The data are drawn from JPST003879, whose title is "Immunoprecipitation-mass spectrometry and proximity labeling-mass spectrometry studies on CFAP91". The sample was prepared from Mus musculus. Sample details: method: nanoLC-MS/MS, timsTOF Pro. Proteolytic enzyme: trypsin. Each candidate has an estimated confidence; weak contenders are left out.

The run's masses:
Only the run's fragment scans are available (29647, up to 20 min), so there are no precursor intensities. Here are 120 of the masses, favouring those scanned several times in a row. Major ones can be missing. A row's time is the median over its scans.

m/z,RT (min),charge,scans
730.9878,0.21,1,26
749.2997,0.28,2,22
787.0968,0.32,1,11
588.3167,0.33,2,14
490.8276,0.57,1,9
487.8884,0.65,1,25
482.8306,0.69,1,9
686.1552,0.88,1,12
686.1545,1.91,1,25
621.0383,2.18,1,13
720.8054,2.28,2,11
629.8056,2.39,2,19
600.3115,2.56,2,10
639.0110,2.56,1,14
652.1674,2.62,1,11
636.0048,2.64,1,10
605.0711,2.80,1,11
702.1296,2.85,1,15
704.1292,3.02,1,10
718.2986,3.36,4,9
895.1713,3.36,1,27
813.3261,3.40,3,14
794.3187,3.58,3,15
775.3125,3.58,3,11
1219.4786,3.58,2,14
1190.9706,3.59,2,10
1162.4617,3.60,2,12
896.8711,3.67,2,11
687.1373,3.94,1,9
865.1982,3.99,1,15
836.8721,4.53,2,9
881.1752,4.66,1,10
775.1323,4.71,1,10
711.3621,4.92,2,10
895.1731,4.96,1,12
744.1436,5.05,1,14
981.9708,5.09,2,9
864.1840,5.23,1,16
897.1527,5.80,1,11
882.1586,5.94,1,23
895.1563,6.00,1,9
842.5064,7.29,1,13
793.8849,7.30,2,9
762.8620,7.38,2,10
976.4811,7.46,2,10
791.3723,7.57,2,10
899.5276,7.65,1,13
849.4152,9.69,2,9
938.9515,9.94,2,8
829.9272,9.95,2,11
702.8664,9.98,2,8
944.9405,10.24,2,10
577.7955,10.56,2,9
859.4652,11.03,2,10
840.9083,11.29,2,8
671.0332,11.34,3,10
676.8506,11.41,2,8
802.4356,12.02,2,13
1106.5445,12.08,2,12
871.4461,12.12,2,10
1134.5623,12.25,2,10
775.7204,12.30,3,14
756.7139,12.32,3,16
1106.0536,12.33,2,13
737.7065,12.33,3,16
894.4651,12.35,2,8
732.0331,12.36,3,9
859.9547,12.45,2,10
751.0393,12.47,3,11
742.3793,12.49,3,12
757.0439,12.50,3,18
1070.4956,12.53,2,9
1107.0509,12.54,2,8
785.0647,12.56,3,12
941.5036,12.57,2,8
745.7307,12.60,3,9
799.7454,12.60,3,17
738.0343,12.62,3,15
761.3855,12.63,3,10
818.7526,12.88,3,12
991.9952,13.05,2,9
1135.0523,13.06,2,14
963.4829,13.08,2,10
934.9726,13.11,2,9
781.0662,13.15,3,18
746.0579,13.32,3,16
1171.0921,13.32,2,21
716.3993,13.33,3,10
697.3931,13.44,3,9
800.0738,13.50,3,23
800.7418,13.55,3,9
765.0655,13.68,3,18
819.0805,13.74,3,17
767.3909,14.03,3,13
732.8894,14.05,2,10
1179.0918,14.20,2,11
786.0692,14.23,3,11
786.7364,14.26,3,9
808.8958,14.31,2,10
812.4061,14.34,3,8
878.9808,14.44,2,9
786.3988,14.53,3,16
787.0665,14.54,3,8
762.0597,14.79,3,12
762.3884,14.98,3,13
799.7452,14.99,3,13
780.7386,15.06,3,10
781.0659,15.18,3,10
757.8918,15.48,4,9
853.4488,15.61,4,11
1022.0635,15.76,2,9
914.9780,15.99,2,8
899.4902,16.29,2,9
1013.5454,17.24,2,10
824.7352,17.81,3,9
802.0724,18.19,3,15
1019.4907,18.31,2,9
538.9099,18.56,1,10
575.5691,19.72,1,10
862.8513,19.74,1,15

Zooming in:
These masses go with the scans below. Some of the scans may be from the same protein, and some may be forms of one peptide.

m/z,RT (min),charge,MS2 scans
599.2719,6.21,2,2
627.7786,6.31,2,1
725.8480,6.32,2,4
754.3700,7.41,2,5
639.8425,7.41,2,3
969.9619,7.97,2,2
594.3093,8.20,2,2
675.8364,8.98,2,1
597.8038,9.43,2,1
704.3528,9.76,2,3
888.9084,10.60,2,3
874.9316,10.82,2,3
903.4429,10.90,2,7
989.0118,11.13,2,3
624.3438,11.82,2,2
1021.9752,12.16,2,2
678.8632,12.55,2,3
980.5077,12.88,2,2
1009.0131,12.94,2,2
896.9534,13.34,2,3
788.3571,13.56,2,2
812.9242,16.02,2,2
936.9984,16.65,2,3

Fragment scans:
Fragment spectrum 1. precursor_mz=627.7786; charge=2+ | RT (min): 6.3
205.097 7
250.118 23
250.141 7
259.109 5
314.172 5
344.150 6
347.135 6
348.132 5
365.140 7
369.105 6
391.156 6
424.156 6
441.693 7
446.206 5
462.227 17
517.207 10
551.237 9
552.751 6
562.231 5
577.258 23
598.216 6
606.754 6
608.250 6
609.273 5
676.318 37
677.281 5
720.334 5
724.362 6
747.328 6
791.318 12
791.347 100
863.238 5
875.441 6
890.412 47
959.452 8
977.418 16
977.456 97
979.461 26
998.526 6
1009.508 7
Best match: (+57.02)-GYSVDVDTEGR
ID confidence: 70%
Not ruled out: another sequence or form (30%)
Protein: Serine/threonine-protein kinase 31 (Stk31, Q99MW1), if the peptide is right
Annotation:
462.227 y4
577.258 y5
676.318 y6
791.347 y7
890.412 y8
977.456 y9
365.140 b3
344.150 y3-NH3
959.452 y9-H2O
347.135 b3-H2O
446.206 b4-H2O
250.118 a2

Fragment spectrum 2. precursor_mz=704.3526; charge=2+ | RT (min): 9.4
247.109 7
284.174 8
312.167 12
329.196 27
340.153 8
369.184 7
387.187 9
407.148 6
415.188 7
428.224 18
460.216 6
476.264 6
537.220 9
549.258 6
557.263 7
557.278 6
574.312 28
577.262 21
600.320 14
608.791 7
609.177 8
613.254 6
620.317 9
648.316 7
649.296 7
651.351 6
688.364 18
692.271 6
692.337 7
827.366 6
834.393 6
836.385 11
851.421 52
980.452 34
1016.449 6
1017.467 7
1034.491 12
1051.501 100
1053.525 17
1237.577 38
Best match: (+57.02)-IWAEYNVAQEK
ID confidence: 90%
Protein: Serine/threonine-protein kinase 31 (Stk31, Q99MW1)
Annotation:
574.312 y5
688.364 y6
851.421 y7
980.452 y8
1051.501 y9
1237.577 y10
428.224 b3
557.278 b4
834.393 b6
387.187 y3-NH3
1034.491 y9-NH3
329.196 a2

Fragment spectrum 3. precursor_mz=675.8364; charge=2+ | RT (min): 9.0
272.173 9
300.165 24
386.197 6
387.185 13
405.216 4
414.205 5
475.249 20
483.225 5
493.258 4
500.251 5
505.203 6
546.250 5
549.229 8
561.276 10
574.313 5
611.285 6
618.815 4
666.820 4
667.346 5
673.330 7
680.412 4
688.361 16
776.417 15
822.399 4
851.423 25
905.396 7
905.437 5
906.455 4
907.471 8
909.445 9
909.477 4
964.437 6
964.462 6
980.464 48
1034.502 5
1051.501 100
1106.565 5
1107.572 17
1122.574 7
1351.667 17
Compared with scan 2, this peptide measures about 57.03 Da lighter. Recurring here: scan 2's y5, y6, y7, y8 and y9. Moved by the same mass: that scan's b4 to 500.251.
Best match: IWAEYNVAQEK
ID confidence: 99%
Protein: Serine/threonine-protein kinase 31 (Stk31, Q99MW1)
Annotation:
475.249 y4
574.313 y5
688.361 y6
851.423 y7
980.464 y8
1051.501 y9
300.165 b2
500.251 b4
386.197 y3-H2O
387.185 y3-NH3
272.173 a2

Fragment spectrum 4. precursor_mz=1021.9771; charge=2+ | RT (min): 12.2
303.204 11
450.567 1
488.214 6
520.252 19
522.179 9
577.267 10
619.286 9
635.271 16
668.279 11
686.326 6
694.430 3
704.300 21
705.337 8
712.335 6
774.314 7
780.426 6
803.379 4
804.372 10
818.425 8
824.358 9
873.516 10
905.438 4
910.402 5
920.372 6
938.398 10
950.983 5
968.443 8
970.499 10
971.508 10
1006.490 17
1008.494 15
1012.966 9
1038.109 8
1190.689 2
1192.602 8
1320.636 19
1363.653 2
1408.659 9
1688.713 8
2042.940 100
Best match: FDQMLSESVTSIQGGC(+57.02)VGK
ID confidence: 99%
Protein: BBSome complex member BBS7 (Bbs7, Q8K2G4)
Annotation:
303.204 y3
520.252 y5
577.267 y6
705.337 y7
818.425 y8
905.438 y9
1006.490 y10
1192.602 y12
1408.659 y14
938.398 b8
704.300 b6-H2O
920.372 b8-H2O
1320.636 b12-H2O
1012.966 parent-H2O++
2042.940 parent
488.214 internal DQML

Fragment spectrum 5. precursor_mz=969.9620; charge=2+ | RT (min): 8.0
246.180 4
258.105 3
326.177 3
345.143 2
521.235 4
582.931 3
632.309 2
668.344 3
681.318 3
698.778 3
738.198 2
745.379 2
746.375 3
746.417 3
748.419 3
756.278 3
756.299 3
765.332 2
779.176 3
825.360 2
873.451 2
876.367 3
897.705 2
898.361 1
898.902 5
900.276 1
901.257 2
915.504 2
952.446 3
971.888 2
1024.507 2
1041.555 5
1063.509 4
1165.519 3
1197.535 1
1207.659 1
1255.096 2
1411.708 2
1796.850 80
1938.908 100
Best match: AAPPQESGC(+57.02)PAQLEEQVK
ID confidence: 90%
Protein: Probable ATP-dependent RNA helicase DDX20 (Ddx20, Q9JJY4)
Annotation:
246.180 y2
1041.555 y9
1796.850 y16
681.318 b7
898.361 b9
1938.908 parent

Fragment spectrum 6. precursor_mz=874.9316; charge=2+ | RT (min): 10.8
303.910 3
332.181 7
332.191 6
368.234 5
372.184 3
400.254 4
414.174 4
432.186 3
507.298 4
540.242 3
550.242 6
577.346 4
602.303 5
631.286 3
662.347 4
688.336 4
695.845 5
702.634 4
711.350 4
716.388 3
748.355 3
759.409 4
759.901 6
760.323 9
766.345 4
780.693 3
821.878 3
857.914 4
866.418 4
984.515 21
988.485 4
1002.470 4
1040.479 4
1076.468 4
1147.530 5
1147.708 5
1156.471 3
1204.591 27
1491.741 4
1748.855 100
Best match: AC(+57.02)SLLGYSSHDLIGQK
ID confidence: 90%
Protein: PAS domain-containing serine/threonine-protein kinase (Pask, Q8CEE6)
Annotation:
332.191 y3
984.515 y9
1204.591 y11
759.409 y14++
432.186 b4
602.303 b6
1076.468 b10
414.174 b4-H2O
866.418 parent-NH3++
1748.855 parent

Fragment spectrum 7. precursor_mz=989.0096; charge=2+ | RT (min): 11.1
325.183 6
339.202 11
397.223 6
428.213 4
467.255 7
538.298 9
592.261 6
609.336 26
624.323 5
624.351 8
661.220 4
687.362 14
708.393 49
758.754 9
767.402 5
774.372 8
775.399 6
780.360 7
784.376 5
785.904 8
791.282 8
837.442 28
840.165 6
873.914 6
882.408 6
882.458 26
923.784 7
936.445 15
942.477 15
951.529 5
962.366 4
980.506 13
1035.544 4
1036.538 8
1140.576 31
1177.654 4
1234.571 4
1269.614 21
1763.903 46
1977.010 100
Best match: AAAPVQAVEPTPASPWTQR
ID confidence: 90%
Protein: Probable ATP-dependent RNA helicase DDX20 (Ddx20, Q9JJY4)
Annotation:
687.362 y5
942.477 y8
1140.576 y10
1269.614 y11
1763.903 y16
882.458 y16++
538.298 b6
609.336 b7
708.393 b8
837.442 b9
1035.544 b11
775.399 y14-H2O++
980.506 parent-NH3++
1977.010 parent
339.202 internal AAPV
428.213 internal QAVE

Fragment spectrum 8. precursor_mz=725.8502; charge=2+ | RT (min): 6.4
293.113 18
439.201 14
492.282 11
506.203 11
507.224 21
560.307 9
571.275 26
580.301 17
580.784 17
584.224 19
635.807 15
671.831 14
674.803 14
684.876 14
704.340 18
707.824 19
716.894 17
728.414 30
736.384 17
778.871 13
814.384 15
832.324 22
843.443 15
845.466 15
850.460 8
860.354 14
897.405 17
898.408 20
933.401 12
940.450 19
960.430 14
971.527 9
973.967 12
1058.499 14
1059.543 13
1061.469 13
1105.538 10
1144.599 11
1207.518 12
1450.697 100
Best match: YETSAGNHVTFPK
ID confidence: 90%
Protein: Serine/threonine-protein kinase 31 (Stk31, Q99MW1)
Annotation:
492.282 y4
728.414 y6
293.113 b2
860.354 b8
635.807 y12-NH3++
1450.697 parent

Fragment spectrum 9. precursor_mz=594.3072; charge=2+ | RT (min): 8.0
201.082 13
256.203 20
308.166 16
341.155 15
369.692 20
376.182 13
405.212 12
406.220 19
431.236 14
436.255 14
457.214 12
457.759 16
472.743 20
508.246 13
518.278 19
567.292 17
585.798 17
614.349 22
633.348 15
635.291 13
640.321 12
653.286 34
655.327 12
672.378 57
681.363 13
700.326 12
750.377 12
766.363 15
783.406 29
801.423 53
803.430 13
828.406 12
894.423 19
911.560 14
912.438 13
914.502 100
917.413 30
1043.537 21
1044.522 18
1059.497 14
Best match: (+57.02)-SEIEHLQFK
ID confidence: 80%
Not ruled out: SE(+57.02)IEHLQFK (5%); another sequence or form (15%)
The site of the modification is ambiguous.
Protein: BBSome complex member BBS7 (Bbs7, Q8K2G4)
Annotation for the first candidate:
672.378 y5
801.423 y6
914.502 y7
457.759 y7++
1043.537 y8
653.286 b5
766.363 b6
894.423 b7
405.212 y3-NH3
783.406 y6-H2O
585.798 parent-NH3++
508.246 internal EHLQ

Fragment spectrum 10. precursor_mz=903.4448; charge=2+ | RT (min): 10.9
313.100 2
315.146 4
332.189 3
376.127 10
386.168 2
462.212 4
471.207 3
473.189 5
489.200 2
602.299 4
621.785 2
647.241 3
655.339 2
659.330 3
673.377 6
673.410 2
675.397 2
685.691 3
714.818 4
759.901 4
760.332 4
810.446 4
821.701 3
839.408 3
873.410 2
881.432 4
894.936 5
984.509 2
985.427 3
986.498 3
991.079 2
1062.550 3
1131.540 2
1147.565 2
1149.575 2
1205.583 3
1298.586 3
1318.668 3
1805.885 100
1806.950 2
Compared with scan 6, the neutral mass is about 57.03 Da heavier. The peaks in common include that scan's y3 and y9. Shifted by that mass: scan 6's b6 to 659.330.
Best match: (+57.02)-AC(+57.02)SLLGYSSHDLIGQK
ID confidence: 90%
Protein: PAS domain-containing serine/threonine-protein kinase (Pask, Q8CEE6)
Annotation:
332.189 y3
673.377 y6
810.446 y7
984.509 y9
1147.565 y10
839.408 y15++
376.127 b3
602.299 b5
659.330 b6
471.207 b4-H2O
894.936 parent-NH3++
1805.885 parent

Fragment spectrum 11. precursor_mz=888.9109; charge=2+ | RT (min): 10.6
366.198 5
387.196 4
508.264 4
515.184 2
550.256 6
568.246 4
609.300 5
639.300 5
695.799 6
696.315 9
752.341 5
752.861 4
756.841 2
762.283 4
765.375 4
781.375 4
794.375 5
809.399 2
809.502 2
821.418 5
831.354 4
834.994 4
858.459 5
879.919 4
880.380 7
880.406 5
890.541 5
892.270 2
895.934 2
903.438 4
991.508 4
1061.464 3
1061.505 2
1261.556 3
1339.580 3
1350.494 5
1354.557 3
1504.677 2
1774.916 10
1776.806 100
Best match: C(+57.02)ILEEADHLQEEYK
ID confidence: 99%
Protein: BBSome complex member BBS7 (Bbs7, Q8K2G4)
Annotation:
568.246 y4
696.315 y5
809.399 y6
1061.505 y8
1261.556 y10
695.799 y11++
752.341 y12++
387.196 b3
831.354 b7
550.256 y4-H2O
879.919 parent-H2O++
880.406 parent-NH3++
1776.806 parent

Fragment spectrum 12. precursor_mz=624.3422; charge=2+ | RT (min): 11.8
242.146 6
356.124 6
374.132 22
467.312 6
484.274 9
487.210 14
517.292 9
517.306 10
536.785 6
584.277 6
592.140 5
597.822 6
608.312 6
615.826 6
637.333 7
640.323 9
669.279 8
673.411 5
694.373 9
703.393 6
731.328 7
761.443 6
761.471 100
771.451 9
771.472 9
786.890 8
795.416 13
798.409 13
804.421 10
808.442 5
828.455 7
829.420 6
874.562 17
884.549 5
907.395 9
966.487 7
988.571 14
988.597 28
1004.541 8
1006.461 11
Best match: (+57.02)-SDNISTISILK
ID confidence: 35%
Not ruled out: another sequence or form (65%)
Protein: BBSome complex member BBS7 (Bbs7, Q8K2G4), if the peptide is right
Annotation:
761.471 y7
874.562 y8
988.597 y9
374.132 b3
487.210 b4
356.124 b3-H2O
615.826 parent-NH3++

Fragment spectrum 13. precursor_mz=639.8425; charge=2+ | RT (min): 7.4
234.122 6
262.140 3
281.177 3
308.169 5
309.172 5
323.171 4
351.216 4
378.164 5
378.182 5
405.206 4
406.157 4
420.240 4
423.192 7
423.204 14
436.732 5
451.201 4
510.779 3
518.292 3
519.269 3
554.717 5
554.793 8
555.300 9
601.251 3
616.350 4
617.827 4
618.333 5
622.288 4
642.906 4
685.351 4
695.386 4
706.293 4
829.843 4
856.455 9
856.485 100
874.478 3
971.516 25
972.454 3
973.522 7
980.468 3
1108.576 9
Best match: (+57.02)-IHDPQLLTER
ID confidence: 85%
Not ruled out: another sequence or form (15%)
Protein: Aspartate--tRNA ligase, cytoplasmic (Dars1, Q922B2)
Annotation:
405.206 y3
518.292 y4
856.485 y7
971.516 y8
1108.576 y9
554.793 y9++
308.169 b2
423.204 b3
874.478 b7
420.240 y7-NH3++
856.455 b7-H2O
555.300 y9++ isotope

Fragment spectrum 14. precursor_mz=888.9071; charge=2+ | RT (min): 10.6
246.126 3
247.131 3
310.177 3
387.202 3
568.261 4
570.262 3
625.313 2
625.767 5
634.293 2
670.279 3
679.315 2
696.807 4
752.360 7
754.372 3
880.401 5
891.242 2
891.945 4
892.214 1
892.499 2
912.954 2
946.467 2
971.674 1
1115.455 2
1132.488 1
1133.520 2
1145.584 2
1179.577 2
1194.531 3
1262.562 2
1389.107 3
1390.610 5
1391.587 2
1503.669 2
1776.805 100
Best match: C(+57.02)ILEEADHLQEEYK
ID confidence: 90%
Protein: BBSome complex member BBS7 (Bbs7, Q8K2G4)
Annotation:
310.177 y2
568.261 y4
946.467 y7
1390.610 y11
1503.669 y12
752.360 y12++
387.202 b3
246.126 a2
880.401 parent-NH3++
1776.805 parent

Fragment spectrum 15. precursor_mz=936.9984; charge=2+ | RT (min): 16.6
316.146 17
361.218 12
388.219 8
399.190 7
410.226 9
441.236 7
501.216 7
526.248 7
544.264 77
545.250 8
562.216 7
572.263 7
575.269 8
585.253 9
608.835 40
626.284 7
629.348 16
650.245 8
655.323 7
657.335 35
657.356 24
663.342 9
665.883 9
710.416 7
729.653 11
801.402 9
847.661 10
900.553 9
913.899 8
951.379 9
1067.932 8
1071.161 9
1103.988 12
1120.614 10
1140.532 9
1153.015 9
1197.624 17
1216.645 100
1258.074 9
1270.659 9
Best match: SDIVEIPPELQFSSIAK
ID confidence: 60%
Not ruled out: another sequence or form (40%)
Protein: Serine/threonine-protein kinase 31 (Stk31, Q99MW1), if the peptide is right
Annotation:
1216.645 y11
608.835 y11++
316.146 b3
544.264 b5
657.335 b6
526.248 b5-H2O
629.348 a6

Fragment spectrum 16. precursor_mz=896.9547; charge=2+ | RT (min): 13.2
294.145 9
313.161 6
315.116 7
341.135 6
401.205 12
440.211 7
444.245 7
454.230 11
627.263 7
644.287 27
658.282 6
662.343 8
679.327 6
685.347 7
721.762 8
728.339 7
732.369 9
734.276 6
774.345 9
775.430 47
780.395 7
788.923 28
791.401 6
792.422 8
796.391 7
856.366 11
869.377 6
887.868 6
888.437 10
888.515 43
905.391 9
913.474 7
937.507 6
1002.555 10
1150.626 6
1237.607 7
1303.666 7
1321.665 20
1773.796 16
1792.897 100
Best match: ESLAAGDFNLGSNVSLAK
ID confidence: 90%
Protein: Serine/threonine-protein kinase 31 (Stk31, Q99MW1)
Annotation:
775.430 y8
888.515 y9
1002.555 y10
1321.665 y13
732.369 y15++
788.923 y16++
401.205 b4
644.287 b7
905.391 b9
1303.666 y13-H2O
780.395 y16-NH3++
454.230 b5-H2O
888.437 parent-NH3++
1792.897 parent

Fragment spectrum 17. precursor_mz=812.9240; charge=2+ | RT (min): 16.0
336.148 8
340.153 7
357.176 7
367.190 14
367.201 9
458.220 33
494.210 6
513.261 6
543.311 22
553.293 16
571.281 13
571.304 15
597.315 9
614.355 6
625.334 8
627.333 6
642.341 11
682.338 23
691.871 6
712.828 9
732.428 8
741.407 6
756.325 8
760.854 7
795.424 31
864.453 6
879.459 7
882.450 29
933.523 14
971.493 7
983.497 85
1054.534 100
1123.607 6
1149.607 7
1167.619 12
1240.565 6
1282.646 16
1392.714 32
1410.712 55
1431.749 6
Best match: TLQDLATSLESVYGK
ID confidence: 99%
Protein: Serine/threonine-protein kinase 31 (Stk31, Q99MW1)
Annotation:
367.201 y3
553.293 y5
682.338 y6
795.424 y7
882.450 y8
983.497 y9
1054.534 y10
1167.619 y11
1282.646 y12
1410.712 y13
458.220 b4
571.304 b5
642.341 b6
1149.607 y11-H2O
543.311 a5
357.176 internal LQD

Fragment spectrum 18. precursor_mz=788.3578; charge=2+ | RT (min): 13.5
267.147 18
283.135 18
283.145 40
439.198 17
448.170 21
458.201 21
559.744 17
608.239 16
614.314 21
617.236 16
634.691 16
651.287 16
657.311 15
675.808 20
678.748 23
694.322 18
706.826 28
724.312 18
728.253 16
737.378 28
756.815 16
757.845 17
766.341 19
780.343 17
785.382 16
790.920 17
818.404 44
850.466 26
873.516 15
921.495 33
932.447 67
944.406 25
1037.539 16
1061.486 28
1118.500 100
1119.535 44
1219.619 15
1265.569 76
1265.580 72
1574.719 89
Best match: YFFGENWEEQVK
ID confidence: 99%
Protein: Heme oxygenase 2 (Hmox2, O70252)
Annotation:
818.404 y6
932.447 y7
1061.486 y8
1118.500 y9
1265.580 y10
706.826 y11++
458.201 b3
614.314 y5-H2O
283.145 a2

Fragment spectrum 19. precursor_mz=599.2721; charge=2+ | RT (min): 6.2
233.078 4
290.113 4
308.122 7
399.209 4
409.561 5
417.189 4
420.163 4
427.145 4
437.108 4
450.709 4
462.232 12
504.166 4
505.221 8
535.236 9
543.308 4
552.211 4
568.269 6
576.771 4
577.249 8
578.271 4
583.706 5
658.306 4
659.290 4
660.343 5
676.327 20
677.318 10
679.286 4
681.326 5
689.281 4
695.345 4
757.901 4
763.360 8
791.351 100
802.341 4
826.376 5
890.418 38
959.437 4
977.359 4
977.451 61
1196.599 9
Best match: GYSVDVDTEGR
ID confidence: 99%
Protein: Serine/threonine-protein kinase 31 (Stk31, Q99MW1)
Annotation:
462.232 y4
577.249 y5
676.327 y6
791.351 y7
890.418 y8
977.451 y9
308.122 b3
658.306 y6-H2O
659.290 y6-NH3
959.437 y9-H2O
290.113 b3-H2O

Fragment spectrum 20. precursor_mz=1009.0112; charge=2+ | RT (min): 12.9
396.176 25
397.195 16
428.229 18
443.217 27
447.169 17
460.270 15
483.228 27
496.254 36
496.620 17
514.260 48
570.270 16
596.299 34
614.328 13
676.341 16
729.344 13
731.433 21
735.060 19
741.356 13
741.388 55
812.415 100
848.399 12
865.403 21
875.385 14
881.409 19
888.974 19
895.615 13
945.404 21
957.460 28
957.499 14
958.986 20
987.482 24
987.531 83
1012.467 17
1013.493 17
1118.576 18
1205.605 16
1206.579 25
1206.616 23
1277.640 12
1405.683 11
Best match: (+57.02)-ANLSAVQASMPLTSEEALK
ID confidence: 40%
Not ruled out: another sequence or form (60%)
Protein: Serine/threonine-protein kinase 31 (Stk31, Q99MW1), if the peptide is right
Annotation:
460.270 y4
676.341 y6
987.531 y9
1118.576 y10
1205.605 y11
443.217 b4
514.260 b5
741.388 b7
812.415 b8
496.254 b5-H2O
596.299 b6-NH3
447.169 internal TSEE
1206.616 y11 isotope

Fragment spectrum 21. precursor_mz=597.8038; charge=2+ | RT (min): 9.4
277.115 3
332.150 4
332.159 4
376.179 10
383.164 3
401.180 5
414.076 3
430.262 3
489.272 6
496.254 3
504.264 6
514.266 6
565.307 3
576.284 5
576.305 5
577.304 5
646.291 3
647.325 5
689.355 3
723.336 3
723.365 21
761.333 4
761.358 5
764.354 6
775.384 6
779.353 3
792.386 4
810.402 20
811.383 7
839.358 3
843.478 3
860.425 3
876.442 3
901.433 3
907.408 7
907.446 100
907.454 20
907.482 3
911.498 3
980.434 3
Best match: STVPSFSINDK
ID confidence: 99%
Protein: BBSome complex member BBS7 (Bbs7, Q8K2G4)
Annotation:
376.179 y3
489.272 y4
576.305 y5
723.365 y6
810.402 y7
907.454 y8
792.386 y7-H2O
332.159 internal PSF

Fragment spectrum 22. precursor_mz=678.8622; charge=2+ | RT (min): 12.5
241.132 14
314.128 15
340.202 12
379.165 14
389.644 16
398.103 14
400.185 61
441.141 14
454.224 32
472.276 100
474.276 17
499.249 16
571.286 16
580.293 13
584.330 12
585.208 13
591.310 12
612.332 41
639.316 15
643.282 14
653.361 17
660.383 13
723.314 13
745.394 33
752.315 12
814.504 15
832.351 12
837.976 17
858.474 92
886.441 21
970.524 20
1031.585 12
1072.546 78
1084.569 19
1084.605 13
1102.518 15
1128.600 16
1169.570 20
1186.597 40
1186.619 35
Best match: (+57.02)-INDVIC(+57.02)LPVEK
ID confidence: 90%
Protein: BBSome complex member BBS7 (Bbs7, Q8K2G4)
Annotation:
472.276 y4
745.394 y6
858.474 y7
1186.619 y10
400.185 b3
499.249 b4
612.332 b5
1169.570 y10-NH3

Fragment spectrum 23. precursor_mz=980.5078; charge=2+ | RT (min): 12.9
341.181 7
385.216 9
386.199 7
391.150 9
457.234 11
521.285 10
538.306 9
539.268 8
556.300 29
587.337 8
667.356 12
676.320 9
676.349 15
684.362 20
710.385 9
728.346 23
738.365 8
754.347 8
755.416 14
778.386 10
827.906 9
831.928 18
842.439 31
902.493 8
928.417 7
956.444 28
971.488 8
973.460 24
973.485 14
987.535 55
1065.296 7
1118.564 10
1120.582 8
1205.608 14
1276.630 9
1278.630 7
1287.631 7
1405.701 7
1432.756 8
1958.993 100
Best match: ANLSAVQASMPLTSEEALK
ID confidence: 90%
Protein: Serine/threonine-protein kinase 31 (Stk31, Q99MW1)
Annotation:
676.349 y6
987.535 y9
1118.564 y10
1205.608 y11
1276.630 y12
386.199 b4
457.234 b5
556.300 b6
684.362 b7
755.416 b8
842.439 b9
973.485 b10
538.306 b6-H2O
738.365 b8-NH3
956.444 b10-NH3
971.488 parent-H2O++

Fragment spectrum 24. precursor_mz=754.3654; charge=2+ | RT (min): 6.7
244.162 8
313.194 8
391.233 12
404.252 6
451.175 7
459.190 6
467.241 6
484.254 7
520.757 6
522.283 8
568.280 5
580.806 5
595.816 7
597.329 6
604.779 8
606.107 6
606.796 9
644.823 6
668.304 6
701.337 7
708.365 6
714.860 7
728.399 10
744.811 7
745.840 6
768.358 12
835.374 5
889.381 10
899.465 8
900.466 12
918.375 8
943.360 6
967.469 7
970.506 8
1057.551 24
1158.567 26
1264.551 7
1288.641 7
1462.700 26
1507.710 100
Best match: (+57.02)-YETSAGNHVTFPK
ID confidence: 70%
Not ruled out: another sequence or form (30%)
Protein: Serine/threonine-protein kinase 31 (Stk31, Q99MW1), if the peptide is right
Annotation:
244.162 y2
391.233 y3
728.399 y6
899.465 y8
970.506 y9
1057.551 y10
1158.567 y11
451.175 b3
459.190 b8++
1264.551 b11
520.757 y10-NH3++
745.840 parent-NH3++
1507.710 parent

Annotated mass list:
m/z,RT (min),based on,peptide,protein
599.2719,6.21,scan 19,GYSVDVDTEGR,Stk31
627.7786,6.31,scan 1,(+57.02)-GYSVDVDTEGR (uncertain),"Stk31, if the peptide is right"
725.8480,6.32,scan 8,YETSAGNHVTFPK,Stk31
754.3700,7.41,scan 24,(+57.02)-YETSAGNHVTFPK (uncertain),"Stk31, if the peptide is right"
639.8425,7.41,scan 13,(+57.02)-IHDPQLLTER,Dars1
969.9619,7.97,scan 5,AAPPQESGC(+57.02)PAQLEEQVK,Ddx20
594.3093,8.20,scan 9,(+57.02)-SEIEHLQFK (site uncertain),Bbs7
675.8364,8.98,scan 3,IWAEYNVAQEK,Stk31
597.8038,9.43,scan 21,STVPSFSINDK,Bbs7
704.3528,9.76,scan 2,(+57.02)-IWAEYNVAQEK,Stk31
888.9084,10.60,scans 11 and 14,C(+57.02)ILEEADHLQEEYK,Bbs7
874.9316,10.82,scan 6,AC(+57.02)SLLGYSSHDLIGQK,Pask
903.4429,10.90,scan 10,(+57.02)-AC(+57.02)SLLGYSSHDLIGQK,Pask
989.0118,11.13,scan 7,AAAPVQAVEPTPASPWTQR,Ddx20
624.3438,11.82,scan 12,(+57.02)-SDNISTISILK (only a guess),"Bbs7, if the peptide is right"
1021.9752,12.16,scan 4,FDQMLSESVTSIQGGC(+57.02)VGK,Bbs7
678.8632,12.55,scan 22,(+57.02)-INDVIC(+57.02)LPVEK,Bbs7
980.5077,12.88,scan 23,ANLSAVQASMPLTSEEALK,Stk31
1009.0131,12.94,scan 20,(+57.02)-ANLSAVQASMPLTSEEALK (only a guess),"Stk31, if the peptide is right"
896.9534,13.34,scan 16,ESLAAGDFNLGSNVSLAK,Stk31
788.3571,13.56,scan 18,YFFGENWEEQVK,Hmox2
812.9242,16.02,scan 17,TLQDLATSLESVYGK,Stk31
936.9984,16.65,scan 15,SDIVEIPPELQFSSIAK (uncertain),"Stk31, if the peptide is right"

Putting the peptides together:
- Scans 2, 3, 8, 16, 17, 19 and 23: 6 peptides of Serine/threonine-protein kinase 31 (Stk31, Q99MW1). These scans cover residues 269-299, 414-424, 470-484, 760-770 and 816-834 of its 1018 residues. Scans 1, 15, 20 and 24 may belong here too.
- Scans 4, 9, 11, 14, 21 and 22: 5 peptides of BBSome complex member BBS7 (Bbs7, Q8K2G4). These scans cover residues 147-157, 281-299, 347-355, 374-384 and 648-661 of its 715 residues. Scan 12 may belong here too.
- Scans 5 and 7: 2 peptides of Probable ATP-dependent RNA helicase DDX20 (Ddx20, Q9JJY4). These scans cover residues 24-42 and 530-547 of its 825 residues.